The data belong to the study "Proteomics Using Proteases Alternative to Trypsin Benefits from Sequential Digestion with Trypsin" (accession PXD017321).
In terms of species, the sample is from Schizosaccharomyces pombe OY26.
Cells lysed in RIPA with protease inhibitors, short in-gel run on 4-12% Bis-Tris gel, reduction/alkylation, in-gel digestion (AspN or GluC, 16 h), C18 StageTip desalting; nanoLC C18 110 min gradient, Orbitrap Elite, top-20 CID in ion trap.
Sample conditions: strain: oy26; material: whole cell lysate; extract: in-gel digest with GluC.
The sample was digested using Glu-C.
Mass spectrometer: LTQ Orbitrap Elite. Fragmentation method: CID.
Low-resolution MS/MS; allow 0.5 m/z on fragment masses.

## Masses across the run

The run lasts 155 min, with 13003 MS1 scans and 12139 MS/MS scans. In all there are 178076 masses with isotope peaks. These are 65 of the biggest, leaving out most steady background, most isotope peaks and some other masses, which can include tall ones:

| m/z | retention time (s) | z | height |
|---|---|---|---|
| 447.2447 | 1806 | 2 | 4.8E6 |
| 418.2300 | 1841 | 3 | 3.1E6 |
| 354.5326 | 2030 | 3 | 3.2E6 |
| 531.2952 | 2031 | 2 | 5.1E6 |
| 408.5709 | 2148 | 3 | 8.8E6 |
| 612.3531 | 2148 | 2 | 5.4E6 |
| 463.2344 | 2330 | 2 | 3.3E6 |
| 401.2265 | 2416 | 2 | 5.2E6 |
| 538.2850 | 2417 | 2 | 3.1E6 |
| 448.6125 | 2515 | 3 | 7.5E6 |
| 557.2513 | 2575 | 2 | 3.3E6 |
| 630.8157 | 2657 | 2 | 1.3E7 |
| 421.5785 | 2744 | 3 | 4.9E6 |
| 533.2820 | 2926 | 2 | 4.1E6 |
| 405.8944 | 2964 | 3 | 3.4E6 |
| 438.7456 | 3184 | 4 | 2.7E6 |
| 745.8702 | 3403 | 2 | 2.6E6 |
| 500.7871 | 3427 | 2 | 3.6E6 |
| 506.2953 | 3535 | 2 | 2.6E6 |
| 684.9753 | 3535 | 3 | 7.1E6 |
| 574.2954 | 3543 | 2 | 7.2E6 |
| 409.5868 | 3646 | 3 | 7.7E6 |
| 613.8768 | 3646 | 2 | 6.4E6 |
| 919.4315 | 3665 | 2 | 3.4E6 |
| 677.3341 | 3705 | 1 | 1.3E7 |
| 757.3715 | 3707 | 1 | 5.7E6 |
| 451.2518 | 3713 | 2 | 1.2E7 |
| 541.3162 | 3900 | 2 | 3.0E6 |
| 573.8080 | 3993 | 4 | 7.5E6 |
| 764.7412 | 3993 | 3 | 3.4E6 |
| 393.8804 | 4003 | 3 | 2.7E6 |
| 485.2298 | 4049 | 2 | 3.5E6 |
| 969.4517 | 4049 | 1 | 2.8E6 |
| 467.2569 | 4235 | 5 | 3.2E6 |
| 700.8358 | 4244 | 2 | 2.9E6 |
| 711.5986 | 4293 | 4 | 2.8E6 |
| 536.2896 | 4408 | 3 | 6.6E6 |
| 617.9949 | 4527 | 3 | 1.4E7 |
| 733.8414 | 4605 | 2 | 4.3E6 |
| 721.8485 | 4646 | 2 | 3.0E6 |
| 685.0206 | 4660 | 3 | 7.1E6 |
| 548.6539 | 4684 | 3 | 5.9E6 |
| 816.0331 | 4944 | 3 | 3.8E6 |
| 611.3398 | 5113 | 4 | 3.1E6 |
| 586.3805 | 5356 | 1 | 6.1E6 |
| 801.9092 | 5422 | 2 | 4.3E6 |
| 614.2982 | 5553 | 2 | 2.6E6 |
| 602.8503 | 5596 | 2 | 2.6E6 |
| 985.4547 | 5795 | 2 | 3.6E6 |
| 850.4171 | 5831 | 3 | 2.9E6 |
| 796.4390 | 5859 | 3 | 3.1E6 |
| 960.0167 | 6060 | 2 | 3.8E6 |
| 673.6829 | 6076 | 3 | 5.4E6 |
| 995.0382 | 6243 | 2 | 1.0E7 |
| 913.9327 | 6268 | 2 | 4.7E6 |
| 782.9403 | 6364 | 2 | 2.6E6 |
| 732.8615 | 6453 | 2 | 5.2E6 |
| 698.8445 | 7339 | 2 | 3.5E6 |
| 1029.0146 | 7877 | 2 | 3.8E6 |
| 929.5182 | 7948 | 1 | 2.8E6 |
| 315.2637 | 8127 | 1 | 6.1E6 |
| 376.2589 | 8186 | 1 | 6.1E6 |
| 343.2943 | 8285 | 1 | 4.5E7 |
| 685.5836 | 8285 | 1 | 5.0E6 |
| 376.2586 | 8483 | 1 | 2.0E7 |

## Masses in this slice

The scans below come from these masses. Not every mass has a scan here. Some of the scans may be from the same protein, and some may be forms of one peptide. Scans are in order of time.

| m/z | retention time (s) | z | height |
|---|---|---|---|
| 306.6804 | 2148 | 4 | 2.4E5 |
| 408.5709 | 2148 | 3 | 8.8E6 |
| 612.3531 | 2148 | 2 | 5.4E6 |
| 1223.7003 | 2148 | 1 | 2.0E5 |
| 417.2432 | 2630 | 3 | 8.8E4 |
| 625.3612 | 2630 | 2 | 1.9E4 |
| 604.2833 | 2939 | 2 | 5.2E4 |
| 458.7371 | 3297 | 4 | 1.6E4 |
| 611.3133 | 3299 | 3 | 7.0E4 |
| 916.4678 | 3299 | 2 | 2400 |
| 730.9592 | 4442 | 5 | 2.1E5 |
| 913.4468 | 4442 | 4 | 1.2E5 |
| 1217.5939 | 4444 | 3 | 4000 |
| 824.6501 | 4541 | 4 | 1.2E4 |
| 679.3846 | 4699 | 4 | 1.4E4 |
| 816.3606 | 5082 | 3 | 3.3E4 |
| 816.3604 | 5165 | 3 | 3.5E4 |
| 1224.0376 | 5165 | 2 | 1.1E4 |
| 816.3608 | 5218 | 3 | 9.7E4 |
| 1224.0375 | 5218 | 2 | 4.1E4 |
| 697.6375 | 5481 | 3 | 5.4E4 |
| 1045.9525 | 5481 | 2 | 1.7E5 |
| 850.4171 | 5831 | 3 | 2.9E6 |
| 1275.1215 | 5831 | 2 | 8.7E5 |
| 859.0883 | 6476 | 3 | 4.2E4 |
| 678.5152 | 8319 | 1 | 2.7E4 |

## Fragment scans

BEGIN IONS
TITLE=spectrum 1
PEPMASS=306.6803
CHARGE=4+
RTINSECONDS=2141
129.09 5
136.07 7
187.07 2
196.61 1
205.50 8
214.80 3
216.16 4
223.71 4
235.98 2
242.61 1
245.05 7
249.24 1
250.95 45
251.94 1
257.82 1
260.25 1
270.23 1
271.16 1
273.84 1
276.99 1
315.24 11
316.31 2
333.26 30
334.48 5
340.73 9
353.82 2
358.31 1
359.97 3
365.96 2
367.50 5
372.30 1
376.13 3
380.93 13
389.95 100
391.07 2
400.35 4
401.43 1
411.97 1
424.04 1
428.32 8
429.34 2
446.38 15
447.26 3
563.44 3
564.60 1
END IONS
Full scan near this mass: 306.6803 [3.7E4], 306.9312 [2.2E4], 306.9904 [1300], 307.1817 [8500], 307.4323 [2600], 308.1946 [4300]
Fragment assignments:
136.07	Imm-Y
216.16	b2
223.71	y4++
315.24	y3-H2O
333.26	y3
340.73	b9+++
380.93	b7-H2O++
389.95	b7++
428.32	y4-H2O
429.34	y4-H2O isotope
446.38	y4
447.26	y4 isotope
Candidate: SKGKITYLKGE
Confidence in the match: almost certain
From: Glutamyl endopeptidase (sspA, P0C1U8, Staphylococcus aureus), a common contaminant

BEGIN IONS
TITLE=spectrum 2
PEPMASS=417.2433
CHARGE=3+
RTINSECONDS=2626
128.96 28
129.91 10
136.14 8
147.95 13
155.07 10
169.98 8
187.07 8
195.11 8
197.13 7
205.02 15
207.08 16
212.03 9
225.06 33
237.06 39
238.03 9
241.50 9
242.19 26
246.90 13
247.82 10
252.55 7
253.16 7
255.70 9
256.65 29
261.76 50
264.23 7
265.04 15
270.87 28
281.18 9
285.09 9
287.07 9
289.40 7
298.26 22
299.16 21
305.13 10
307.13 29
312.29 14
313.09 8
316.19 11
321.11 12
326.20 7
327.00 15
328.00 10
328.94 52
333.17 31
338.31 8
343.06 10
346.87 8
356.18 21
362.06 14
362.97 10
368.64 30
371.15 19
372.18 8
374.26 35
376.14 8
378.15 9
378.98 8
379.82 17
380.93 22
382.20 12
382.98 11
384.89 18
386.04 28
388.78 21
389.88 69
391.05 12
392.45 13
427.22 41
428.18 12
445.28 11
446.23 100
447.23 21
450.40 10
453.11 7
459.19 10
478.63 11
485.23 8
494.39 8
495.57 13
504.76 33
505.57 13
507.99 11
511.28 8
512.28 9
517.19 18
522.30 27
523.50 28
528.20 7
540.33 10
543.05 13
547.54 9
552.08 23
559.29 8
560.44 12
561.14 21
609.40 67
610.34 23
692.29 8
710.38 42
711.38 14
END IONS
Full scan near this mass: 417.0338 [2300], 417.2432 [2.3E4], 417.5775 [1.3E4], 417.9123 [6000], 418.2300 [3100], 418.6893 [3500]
Against scan 1, the neutral mass is about 26.02 Da heavier. The peaks in common include scan 1's y3 and y4. Shifted by that mass: scan 1's b2 to 242.19.
Fragment assignments:
136.14	Imm-Y
187.07	y2-H2O
205.02	y2
242.19	b2
261.76	b5-H2O++
270.87	b5++
281.18	b3-H2O
305.13	y5++
316.19	y3-NH3
333.17	y3
346.87	y6-H2O++
427.22	b4
428.18	b4 isotope
446.23	y4
447.23	y4 isotope
504.76	y9++
523.50	b9++
540.33	b5
609.40	y5
610.34	y5 isotope
710.38	y6
711.38	y6 isotope
Candidate: [Delta:H(2)C(2)]-SKGKITYLKGE
Confidence in the match: highly likely
From: Glutamyl endopeptidase (sspA, P0C1U8, Staphylococcus aureus), a common contaminant

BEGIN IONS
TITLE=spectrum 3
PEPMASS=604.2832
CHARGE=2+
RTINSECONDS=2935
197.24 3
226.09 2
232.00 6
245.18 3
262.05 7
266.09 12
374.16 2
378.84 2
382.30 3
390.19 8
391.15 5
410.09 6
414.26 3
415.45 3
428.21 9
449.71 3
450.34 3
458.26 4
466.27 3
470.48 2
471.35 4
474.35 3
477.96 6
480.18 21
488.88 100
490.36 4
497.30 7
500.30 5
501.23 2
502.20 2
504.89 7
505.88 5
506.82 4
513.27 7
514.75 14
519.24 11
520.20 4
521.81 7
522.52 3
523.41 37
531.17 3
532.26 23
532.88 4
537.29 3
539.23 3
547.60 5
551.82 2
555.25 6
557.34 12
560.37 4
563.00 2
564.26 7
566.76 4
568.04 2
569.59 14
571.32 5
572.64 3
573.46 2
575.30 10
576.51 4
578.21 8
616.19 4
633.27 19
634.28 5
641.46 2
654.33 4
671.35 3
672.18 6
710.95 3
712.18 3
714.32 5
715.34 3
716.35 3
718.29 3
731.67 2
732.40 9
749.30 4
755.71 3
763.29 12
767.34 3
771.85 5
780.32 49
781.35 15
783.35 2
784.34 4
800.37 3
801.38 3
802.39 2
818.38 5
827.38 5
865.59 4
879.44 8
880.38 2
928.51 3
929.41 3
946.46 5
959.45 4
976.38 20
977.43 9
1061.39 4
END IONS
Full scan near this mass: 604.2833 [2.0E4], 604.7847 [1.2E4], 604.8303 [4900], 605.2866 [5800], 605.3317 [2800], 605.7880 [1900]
Fragment assignments:
232.00	b3
262.05	y2
390.19	y3
428.21	b5
488.88	y8++
502.20	y4-NH3
519.24	y4
520.20	y4 isotope
523.41	y9-H2O++
532.26	y9++
557.34	b6-H2O
575.30	b6
633.27	y5
634.28	y5 isotope
671.35	b7-H2O
763.29	y6-NH3
780.32	y6
781.35	y6 isotope
800.37	b8-H2O
818.38	b8
879.44	y7
880.38	y7 isotope
928.51	b9-H2O
946.46	b9
959.45	y8-NH3
976.38	y8
977.43	y8 isotope
Candidate: SGSPVFNEKNE
Confidence in the match: almost certain
From: Glutamyl endopeptidase (sspA, P0C1U8, Staphylococcus aureus), a common contaminant

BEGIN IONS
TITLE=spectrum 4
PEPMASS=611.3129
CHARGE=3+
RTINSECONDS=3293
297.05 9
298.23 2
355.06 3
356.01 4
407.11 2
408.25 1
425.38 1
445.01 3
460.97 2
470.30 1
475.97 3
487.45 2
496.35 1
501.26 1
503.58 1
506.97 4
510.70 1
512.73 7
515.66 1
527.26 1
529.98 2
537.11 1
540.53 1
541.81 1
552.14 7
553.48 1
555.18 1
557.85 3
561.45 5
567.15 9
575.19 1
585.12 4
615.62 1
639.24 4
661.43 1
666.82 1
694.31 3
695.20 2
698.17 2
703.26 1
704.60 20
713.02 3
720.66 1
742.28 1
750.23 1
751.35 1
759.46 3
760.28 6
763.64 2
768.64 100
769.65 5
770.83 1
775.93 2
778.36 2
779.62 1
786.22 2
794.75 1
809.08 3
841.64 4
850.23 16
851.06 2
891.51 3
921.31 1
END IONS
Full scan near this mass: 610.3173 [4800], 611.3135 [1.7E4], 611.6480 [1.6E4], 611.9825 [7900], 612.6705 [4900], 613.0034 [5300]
Fragment assignments:
297.05	y2
567.15	b15+++
704.60	b13++
768.64	b14++
809.08	y14++
850.23	b15++
891.51	b8
Candidate: SKGKITYLKGEAMQYD
Confidence in the match: almost certain
From: Glutamyl endopeptidase (sspA, P0C1U8, Staphylococcus aureus), a common contaminant

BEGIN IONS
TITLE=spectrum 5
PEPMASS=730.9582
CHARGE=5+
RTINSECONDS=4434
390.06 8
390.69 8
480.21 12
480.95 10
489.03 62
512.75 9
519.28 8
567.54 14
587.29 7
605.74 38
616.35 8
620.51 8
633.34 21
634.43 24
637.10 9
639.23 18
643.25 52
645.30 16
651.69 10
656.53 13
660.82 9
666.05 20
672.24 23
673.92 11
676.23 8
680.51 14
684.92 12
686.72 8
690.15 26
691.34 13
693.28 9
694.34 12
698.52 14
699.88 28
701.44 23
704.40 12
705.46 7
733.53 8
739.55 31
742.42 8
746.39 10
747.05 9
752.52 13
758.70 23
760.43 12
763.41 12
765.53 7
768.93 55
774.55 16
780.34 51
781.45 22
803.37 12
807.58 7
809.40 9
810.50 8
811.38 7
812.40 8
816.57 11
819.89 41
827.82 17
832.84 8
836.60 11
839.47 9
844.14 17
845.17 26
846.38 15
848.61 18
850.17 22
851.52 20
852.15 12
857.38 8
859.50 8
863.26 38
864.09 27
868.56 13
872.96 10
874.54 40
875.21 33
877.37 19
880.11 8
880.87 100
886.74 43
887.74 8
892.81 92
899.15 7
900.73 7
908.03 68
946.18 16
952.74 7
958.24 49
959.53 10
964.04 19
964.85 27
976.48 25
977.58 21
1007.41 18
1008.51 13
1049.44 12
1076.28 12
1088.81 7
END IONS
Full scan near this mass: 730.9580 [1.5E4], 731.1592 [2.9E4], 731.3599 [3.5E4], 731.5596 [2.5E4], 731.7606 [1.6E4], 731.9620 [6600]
Relative to scan 3, the neutral mass is about 2443.20 Da heavier. The peaks in common include that scan's y4, y5, y6, y8 and y8++.
Fragment assignments:
390.06	y3 or b7++
489.03	y8++
519.28	y4
587.29	a6
633.34	y5
643.25	b17+++
739.55	b20+++
780.34	y6
781.45	y6 isotope
850.17	b15++
863.26	y17++
874.54	b8-NH3
892.81	b26+++
964.04	b17++
976.48	y8
Candidate: SKGKITYLKGEAMQYDLSTTGGNSGSPVFNEKNE
Confidence in the match: almost certain
From: Glutamyl endopeptidase (sspA, P0C1U8, Staphylococcus aureus), a common contaminant

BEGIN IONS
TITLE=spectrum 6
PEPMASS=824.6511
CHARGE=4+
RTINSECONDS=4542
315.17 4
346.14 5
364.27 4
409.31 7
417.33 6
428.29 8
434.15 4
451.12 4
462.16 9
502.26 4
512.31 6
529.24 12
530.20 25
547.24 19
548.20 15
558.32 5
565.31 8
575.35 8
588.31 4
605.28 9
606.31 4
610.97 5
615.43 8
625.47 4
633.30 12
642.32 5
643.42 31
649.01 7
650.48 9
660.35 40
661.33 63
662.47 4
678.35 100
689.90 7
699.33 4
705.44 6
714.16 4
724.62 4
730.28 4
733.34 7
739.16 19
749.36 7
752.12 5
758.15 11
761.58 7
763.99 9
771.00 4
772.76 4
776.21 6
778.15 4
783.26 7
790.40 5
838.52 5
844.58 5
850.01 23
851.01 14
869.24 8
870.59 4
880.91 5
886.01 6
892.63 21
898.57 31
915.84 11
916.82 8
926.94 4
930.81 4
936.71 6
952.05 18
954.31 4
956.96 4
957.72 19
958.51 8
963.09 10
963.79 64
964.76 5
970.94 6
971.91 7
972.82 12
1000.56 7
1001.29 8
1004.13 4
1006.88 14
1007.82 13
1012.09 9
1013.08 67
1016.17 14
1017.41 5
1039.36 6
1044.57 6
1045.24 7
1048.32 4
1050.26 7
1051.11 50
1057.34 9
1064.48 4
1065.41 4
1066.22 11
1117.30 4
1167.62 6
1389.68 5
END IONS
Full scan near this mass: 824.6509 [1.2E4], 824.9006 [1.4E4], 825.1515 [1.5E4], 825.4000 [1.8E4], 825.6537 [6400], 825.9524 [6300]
Fragment assignments:
409.31	y3
605.28	y5
606.31	y5 isotope
615.43	b6
749.36	y7
763.99	b21+++
850.01	b24+++
915.84	b16++
1064.48	y11
1066.22	b19++
Candidate: SKGKITYLKGEAM[Oxidation]QYDLSTTGGNSGSPVFNE
Confidence in the match: highly likely
From: Glutamyl endopeptidase (sspA, P0C1U8, Staphylococcus aureus), a common contaminant

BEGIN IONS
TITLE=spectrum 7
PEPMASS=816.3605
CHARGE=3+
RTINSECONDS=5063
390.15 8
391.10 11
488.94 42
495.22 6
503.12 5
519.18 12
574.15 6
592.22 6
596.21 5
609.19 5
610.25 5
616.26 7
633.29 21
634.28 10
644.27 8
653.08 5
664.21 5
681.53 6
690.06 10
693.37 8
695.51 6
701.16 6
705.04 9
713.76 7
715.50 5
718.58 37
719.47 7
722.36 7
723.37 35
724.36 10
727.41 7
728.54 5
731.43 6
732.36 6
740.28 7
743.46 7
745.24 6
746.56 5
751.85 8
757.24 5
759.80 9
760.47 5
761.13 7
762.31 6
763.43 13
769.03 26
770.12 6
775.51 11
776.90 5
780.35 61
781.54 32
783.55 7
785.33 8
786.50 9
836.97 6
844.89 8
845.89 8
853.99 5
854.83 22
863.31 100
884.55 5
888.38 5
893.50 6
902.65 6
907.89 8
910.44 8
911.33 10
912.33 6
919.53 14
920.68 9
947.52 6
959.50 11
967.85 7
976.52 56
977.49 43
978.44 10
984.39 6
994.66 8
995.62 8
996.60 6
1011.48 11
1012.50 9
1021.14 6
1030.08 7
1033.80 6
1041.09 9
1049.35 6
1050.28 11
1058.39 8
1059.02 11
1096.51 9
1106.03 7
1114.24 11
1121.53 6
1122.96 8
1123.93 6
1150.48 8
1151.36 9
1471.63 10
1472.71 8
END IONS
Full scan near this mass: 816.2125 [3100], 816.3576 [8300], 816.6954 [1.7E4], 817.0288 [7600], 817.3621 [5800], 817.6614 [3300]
Fragment assignments:
390.15	y3
488.94	y8++
495.22	b4
519.18	y4
592.22	b5-H2O
616.26	y5-NH3
633.29	y5
634.28	y5 isotope
690.06	y13++
718.58	y14++
723.37	b6
724.36	b6 isotope
763.43	y6-NH3
769.03	y15++
780.35	y6
781.54	y6 isotope
863.31	y17++
907.89	b18++
911.33	b8
912.33	b8 isotope
919.53	y18++
959.50	y8-NH3
976.52	y8
977.49	y8 isotope
1058.39	y20++
1114.24	y21-H2O++
1122.96	y21++
1150.48	b22++
1471.63	b15
1472.71	b15 isotope
Candidate: AMQ[Deamidated]YDLSTTGGNSGSPVFNEKNE
Confidence in the match: about even
Other possibilities: AMQYDLSTTGGN[Deamidated]SGSPVFNEKNE [about even]
From: Glutamyl endopeptidase (sspA, P0C1U8, Staphylococcus aureus), a common contaminant

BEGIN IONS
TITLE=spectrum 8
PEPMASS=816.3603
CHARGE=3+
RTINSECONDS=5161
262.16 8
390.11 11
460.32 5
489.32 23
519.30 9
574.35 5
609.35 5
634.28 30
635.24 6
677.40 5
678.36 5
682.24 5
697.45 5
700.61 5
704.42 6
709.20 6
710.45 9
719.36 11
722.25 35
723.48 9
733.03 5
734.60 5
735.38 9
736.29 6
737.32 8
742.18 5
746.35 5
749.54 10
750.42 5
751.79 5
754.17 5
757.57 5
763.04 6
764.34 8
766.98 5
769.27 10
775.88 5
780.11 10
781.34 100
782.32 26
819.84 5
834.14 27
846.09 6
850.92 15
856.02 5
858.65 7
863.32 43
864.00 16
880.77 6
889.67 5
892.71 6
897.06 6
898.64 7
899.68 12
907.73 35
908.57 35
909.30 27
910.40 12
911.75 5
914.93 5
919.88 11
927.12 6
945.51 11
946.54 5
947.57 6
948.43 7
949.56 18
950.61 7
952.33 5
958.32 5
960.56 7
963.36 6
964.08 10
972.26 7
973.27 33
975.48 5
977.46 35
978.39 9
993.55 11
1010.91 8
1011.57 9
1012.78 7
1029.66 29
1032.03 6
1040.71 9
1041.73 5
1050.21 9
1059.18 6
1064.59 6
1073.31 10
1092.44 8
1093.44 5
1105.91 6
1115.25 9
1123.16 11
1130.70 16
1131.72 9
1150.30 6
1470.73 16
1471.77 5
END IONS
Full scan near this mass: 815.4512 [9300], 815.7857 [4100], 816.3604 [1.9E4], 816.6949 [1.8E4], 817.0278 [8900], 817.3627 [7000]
Relative to scan 5, this peptide measures about 1203.70 Da lighter. Recurring here: scan 5's y4, y8++ and y17++.
Fragment assignments:
262.16	y2
390.11	y3
489.32	y8++
519.30	y4
609.35	b5
634.28	y5
635.24	y5 isotope
722.25	b6
764.34	y6-NH3
769.27	y15++
781.34	y6
782.32	y6 isotope
819.84	y16++
834.14	b17++
863.32	y17++
907.73	b18++
919.88	y18++
977.46	y8
978.39	y8 isotope
1011.57	b9
1029.66	b20++
1050.21	y20-H2O++
1059.18	y20++
1064.59	y9
1123.16	y21++
1470.73	b15
1471.77	b15 isotope
Candidate: AMQYDLSTTGGNSGSPVFN[Deamidated]EKNE
Confidence in the match: highly likely
From: Glutamyl endopeptidase (sspA, P0C1U8, Staphylococcus aureus), a common contaminant

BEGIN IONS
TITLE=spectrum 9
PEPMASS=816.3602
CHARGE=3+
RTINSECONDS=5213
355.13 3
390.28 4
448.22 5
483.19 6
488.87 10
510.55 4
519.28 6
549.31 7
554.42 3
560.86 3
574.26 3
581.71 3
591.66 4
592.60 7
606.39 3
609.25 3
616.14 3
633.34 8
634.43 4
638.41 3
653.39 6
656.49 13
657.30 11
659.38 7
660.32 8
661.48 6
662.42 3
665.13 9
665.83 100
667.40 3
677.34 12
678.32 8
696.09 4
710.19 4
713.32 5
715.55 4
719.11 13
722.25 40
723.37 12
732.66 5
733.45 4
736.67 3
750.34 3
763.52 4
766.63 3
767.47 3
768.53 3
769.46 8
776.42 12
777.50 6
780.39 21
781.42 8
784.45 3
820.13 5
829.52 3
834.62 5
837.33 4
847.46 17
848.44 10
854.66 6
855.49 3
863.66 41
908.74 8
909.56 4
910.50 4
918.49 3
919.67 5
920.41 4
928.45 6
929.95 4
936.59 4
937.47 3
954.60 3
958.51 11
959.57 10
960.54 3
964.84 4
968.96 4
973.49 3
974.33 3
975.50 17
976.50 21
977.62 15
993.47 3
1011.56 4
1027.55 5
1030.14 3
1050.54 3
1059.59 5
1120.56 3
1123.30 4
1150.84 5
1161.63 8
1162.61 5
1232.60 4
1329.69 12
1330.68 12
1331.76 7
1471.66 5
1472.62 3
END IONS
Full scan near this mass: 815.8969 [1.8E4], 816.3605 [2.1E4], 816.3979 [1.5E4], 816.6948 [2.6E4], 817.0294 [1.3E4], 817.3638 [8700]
Same precursor as scan 8. A modification may sit on another residue here, which would move the fragments between the two sites. Shared peaks include scan 8's b5, b6, b9, y3, y4, y8++, y15++ and y17++.
Fragment assignments:
390.28	y3
488.87	y8++
519.28	y4
609.25	b5
633.34	y5
634.43	y5 isotope
719.11	y14++
722.25	b6
723.37	b6 isotope
769.46	y15++
780.39	y6
781.42	y6 isotope
863.66	y17++
958.51	y8-H2O
976.50	y8
993.47	b9-H2O
1011.56	b9
1120.56	y10
1471.66	b15
1472.62	b15 isotope
Candidate: AMQYDLSTTGGN[Deamidated]SGSPVFNEKNE
Confidence in the match: highly likely
From: Glutamyl endopeptidase (sspA, P0C1U8, Staphylococcus aureus), a common contaminant

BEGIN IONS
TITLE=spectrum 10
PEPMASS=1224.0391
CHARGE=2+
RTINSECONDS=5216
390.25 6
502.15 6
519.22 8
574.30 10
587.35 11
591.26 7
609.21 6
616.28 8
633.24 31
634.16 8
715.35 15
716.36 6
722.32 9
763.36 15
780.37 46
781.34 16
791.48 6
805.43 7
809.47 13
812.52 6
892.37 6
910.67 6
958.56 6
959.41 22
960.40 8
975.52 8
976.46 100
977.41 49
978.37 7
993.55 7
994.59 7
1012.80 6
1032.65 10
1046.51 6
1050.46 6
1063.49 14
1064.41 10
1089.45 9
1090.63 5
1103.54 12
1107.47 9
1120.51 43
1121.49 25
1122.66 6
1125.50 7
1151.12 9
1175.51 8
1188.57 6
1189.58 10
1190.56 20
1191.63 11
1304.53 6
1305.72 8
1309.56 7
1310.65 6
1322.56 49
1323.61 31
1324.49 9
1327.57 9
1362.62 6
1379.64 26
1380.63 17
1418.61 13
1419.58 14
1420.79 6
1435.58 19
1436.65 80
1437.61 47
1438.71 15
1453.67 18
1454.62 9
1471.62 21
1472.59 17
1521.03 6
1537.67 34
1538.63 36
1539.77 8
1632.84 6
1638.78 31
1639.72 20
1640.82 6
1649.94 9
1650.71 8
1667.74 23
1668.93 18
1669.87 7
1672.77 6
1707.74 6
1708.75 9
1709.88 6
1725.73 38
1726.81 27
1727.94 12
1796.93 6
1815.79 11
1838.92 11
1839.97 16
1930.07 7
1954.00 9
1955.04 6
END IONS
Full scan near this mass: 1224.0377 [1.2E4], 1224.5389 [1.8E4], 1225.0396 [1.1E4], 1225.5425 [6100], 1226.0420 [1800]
The same neutral mass as scan 8, at another charge. A modification may sit on another residue here, which would move the fragments between the two sites. Shared peaks include that scan's b5, b6, y3 and y4.
Fragment assignments:
390.25	y3
502.15	y4-NH3
519.22	y4
591.26	b5-H2O
609.21	b5
616.28	y5-NH3
633.24	y5
634.16	y5 isotope
722.32	b6
763.36	y6-NH3
780.37	y6
791.48	b7-H2O
809.47	b7
892.37	b8-H2O
958.56	y8-H2O
959.41	y8-NH3
960.40	y8-NH3 isotope
976.46	y8
977.41	y8 isotope
993.55	b9-H2O
1046.51	y9-NH3
1050.46	b10-H2O
1063.49	y9
1064.41	y9 isotope
1103.54	y10-NH3
1107.47	b11-H2O
1120.51	y10
1121.49	y10 isotope
1125.50	b11
1188.57	y22++
1189.58	y11-H2O
1190.56	y11-NH3
1191.63	y11-NH3 isotope
1304.53	y12-H2O
1309.56	b13-H2O
1322.56	y12
1323.61	y12 isotope
1327.57	b13
1362.62	y13-NH3
1379.64	y13
1380.63	y13 isotope
1418.61	y14-H2O
1419.58	y14-NH3
1436.65	y14
1437.61	y14 isotope
1453.67	b15-H2O
1471.62	b15
1472.59	b15 isotope
1537.67	y15
1538.63	y15 isotope
1638.78	y16
1639.72	y16 isotope
1667.74	b17
1668.93	b17 isotope
1707.74	y17-H2O
1708.75	y17-NH3
1709.88	y17-NH3 isotope
1725.73	y17
1726.81	y17 isotope
1796.93	b18-H2O
1838.92	y18
1954.00	y19
1955.04	y19 isotope
Candidate: AMQYDLSTTGGN[Deamidated]SGSPVFNEKNE
Confidence in the match: highly likely
From: Glutamyl endopeptidase (sspA, P0C1U8, Staphylococcus aureus), a common contaminant

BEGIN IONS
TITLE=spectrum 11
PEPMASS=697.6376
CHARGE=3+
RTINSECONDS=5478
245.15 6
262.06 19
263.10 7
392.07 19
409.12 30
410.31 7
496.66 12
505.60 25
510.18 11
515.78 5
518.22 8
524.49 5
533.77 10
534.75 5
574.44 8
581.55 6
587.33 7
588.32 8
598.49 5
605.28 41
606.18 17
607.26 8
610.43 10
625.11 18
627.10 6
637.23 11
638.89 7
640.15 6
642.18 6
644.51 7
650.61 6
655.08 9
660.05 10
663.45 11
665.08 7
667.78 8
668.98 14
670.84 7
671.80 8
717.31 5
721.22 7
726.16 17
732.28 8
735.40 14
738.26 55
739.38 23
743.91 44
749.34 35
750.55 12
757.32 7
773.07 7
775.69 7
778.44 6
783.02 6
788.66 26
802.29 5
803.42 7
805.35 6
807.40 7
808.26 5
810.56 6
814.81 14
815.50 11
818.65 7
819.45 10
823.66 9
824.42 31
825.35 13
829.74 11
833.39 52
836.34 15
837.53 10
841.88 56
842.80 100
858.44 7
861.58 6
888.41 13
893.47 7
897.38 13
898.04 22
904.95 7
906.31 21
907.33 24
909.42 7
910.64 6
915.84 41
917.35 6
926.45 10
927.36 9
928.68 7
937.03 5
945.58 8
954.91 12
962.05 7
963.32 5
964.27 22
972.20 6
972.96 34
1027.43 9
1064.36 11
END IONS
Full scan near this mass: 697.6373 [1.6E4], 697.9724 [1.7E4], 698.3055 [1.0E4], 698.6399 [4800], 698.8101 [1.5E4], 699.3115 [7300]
Relative to scan 6, the neutral mass is about 1204.68 Da lighter. The peaks in common include scan 6's y3, y5, y7 and y11.
Fragment assignments:
262.06	y2
392.07	y3-NH3
409.12	y3
410.31	y3 isotope
510.18	b4
533.77	b10-H2O++
605.28	y5
606.18	y5 isotope
625.11	b5
671.80	b13++
721.22	b6-NH3
732.28	y7-NH3
738.26	b6
739.38	b6 isotope
743.91	b15++
749.34	y7
836.34	y8
837.53	y8 isotope
841.88	b17++
906.31	b18-H2O++
915.84	b18++
926.45	b8
1027.43	b9
1064.36	y11
Candidate: AM[Oxidation]QYDLSTTGGNSGSPVFNE
Confidence in the match: almost certain
From: Glutamyl endopeptidase (sspA, P0C1U8, Staphylococcus aureus), a common contaminant

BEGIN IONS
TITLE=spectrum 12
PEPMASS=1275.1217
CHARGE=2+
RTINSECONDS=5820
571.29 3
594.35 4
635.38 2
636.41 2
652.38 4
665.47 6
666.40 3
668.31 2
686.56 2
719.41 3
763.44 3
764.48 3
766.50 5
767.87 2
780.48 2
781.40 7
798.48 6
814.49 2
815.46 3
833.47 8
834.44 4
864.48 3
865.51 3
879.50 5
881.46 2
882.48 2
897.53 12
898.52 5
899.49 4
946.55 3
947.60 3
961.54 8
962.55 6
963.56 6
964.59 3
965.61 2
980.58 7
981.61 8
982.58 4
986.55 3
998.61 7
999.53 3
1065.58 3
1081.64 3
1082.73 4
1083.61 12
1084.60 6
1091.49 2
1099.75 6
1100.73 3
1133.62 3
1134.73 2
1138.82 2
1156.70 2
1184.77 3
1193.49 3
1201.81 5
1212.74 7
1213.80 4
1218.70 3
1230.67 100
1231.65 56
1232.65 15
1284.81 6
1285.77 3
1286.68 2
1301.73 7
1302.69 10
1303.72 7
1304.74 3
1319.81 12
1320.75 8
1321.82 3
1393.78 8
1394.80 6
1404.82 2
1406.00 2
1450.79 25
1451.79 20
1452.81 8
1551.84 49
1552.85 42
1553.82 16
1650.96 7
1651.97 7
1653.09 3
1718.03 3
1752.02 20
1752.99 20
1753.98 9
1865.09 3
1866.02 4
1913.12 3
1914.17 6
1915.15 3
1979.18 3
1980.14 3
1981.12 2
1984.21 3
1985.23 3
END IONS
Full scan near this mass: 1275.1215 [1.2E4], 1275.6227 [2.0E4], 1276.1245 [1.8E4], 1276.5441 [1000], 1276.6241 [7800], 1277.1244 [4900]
Fragment assignments:
780.48	b7-H2O
798.48	b7
815.46	y7-H2O
833.47	y7
834.44	y7 isotope
882.48	b8-NH3
961.54	y8
962.55	y8 isotope
980.58	b9-H2O
981.61	b9-NH3
982.58	b9-NH3 isotope
998.61	b9
999.53	b9 isotope
1081.64	b10-H2O
1082.73	b10-NH3
1099.75	b10
1100.73	b10 isotope
1133.62	y10
1134.73	y10 isotope
1156.70	b11
1212.74	y11-H2O
1213.80	y11-H2O isotope
1230.67	y11
1231.65	y11 isotope
1301.73	b12-H2O
1302.69	b12-NH3
1303.72	b12-NH3 isotope
1319.81	b12
1320.75	b12 isotope
1393.78	y12
1394.80	y12 isotope
1450.79	y13
1451.79	y13 isotope
1551.84	y14
1552.85	y14 isotope
1650.96	y15
1651.97	y15 isotope
1752.02	y16
1752.99	y16 isotope
1865.09	y17
1866.02	y17 isotope
1913.12	b18
1984.21	b19
1985.23	b19 isotope
Candidate: TQVNQNITVTGYPGDKPVATMWE
Confidence in the match: almost certain
From: Glutamyl endopeptidase (sspA, P0C1U8, Staphylococcus aureus), a common contaminant

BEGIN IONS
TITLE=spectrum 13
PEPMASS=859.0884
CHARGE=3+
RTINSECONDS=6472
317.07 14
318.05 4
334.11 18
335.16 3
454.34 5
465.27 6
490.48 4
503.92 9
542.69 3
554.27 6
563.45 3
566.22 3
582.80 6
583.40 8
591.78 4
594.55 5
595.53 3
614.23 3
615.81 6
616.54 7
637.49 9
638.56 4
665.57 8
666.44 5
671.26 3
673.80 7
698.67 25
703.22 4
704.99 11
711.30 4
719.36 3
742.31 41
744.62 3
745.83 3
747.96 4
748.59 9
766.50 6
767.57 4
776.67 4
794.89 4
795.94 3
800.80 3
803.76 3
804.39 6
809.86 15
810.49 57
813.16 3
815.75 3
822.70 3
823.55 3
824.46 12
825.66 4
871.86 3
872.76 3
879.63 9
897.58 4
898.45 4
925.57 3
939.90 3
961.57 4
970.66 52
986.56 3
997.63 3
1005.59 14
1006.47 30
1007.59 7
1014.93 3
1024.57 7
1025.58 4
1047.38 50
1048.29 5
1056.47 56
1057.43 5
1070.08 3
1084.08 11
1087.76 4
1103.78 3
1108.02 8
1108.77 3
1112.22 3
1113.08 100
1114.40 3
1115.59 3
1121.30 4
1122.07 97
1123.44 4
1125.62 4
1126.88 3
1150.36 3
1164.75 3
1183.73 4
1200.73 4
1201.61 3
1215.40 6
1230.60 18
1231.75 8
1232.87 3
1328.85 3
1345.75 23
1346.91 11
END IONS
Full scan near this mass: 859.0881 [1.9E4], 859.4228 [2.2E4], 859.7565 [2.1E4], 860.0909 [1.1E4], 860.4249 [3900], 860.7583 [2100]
Compared with scan 12, the neutral mass is about 26.01 Da heavier. The peaks in common include that scan's y11. Moved by the same mass: that scan's b7 to 824.46, b9 to 1024.57, b10 to 1125.62, b12 to 1345.75.
Fragment assignments:
334.11	y2
465.27	y3
566.22	y4
615.81	y11++
637.49	y5
638.56	y5 isotope
711.30	b6
824.46	b7
825.66	b7 isotope
925.57	b8
1005.59	b19++
1006.47	b9-H2O
1024.57	b9
1025.58	b9 isotope
1056.47	b20++
1115.59	y10-H2O
1125.62	b10
1230.60	y11
1231.75	y11 isotope
1345.75	b12
1346.91	b12 isotope
Candidate: [Delta:H(2)C(2)]-TQVNQNITVTGYPGDKPVATMWE
Confidence in the match: about even
From: Glutamyl endopeptidase (sspA, P0C1U8, Staphylococcus aureus), a common contaminant, if the peptide is right

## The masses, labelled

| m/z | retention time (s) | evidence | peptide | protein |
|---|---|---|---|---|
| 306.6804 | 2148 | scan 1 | SKGKITYLKGE | sspA of Staphylococcus aureus, a contaminant |
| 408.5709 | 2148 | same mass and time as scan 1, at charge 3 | SKGKITYLKGE | sspA of Staphylococcus aureus, a contaminant |
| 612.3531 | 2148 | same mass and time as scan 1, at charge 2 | SKGKITYLKGE | sspA of Staphylococcus aureus, a contaminant |
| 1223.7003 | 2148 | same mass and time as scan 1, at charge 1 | SKGKITYLKGE | sspA of Staphylococcus aureus, a contaminant |
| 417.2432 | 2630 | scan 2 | [Delta:H(2)C(2)]-SKGKITYLKGE | sspA of Staphylococcus aureus, a contaminant |
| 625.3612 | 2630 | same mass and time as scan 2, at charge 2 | [Delta:H(2)C(2)]-SKGKITYLKGE | sspA of Staphylococcus aureus, a contaminant |
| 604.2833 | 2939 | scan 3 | SGSPVFNEKNE | sspA of Staphylococcus aureus, a contaminant |
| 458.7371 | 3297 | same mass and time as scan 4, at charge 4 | SKGKITYLKGEAMQYD | sspA of Staphylococcus aureus, a contaminant |
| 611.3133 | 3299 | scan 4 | SKGKITYLKGEAMQYD | sspA of Staphylococcus aureus, a contaminant |
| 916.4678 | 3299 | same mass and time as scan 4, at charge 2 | SKGKITYLKGEAMQYD | sspA of Staphylococcus aureus, a contaminant |
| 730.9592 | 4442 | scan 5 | SKGKITYLKGEAMQYDLSTTGGNSGSPVFNEKNE | sspA of Staphylococcus aureus, a contaminant |
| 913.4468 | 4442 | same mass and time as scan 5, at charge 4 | SKGKITYLKGEAMQYDLSTTGGNSGSPVFNEKNE | sspA of Staphylococcus aureus, a contaminant |
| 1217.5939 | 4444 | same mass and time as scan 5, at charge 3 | SKGKITYLKGEAMQYDLSTTGGNSGSPVFNEKNE | sspA of Staphylococcus aureus, a contaminant |
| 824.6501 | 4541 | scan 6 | SKGKITYLKGEAM[Oxidation]QYDLSTTGGNSGSPVFNE | sspA of Staphylococcus aureus, a contaminant |
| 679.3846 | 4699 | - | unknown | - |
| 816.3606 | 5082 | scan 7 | AMQ[Deamidated]YDLSTTGGNSGSPVFNEKNE (site uncertain) | sspA of Staphylococcus aureus, a contaminant |
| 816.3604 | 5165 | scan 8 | AMQYDLSTTGGNSGSPVFN[Deamidated]EKNE | sspA of Staphylococcus aureus, a contaminant |
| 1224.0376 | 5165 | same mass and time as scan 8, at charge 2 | AMQYDLSTTGGNSGSPVFN[Deamidated]EKNE | sspA of Staphylococcus aureus, a contaminant |
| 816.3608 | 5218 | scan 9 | AMQYDLSTTGGN[Deamidated]SGSPVFNEKNE | sspA of Staphylococcus aureus, a contaminant |
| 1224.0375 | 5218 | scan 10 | AMQYDLSTTGGN[Deamidated]SGSPVFNEKNE | sspA of Staphylococcus aureus, a contaminant |
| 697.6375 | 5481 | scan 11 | AM[Oxidation]QYDLSTTGGNSGSPVFNE | sspA of Staphylococcus aureus, a contaminant |
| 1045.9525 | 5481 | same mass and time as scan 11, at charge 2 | AM[Oxidation]QYDLSTTGGNSGSPVFNE | sspA of Staphylococcus aureus, a contaminant |
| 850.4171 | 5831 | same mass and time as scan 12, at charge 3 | TQVNQNITVTGYPGDKPVATMWE | sspA of Staphylococcus aureus, a contaminant |
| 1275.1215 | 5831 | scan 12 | TQVNQNITVTGYPGDKPVATMWE | sspA of Staphylococcus aureus, a contaminant |
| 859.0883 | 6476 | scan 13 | [Delta:H(2)C(2)]-TQVNQNITVTGYPGDKPVATMWE (uncertain) | sspA of Staphylococcus aureus, a contaminant, if the peptide is right |
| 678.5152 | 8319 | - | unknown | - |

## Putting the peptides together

- Scans 1, 2, 3, 4, 5, 6, 7, 8, 9, 10, 11 and 12: 8 peptides of Glutamyl endopeptidase (sspA, P0C1U8, Staphylococcus aureus), a common contaminant. These scans cover residues 191-247 of its 336 residues. Scan 13 may belong here too.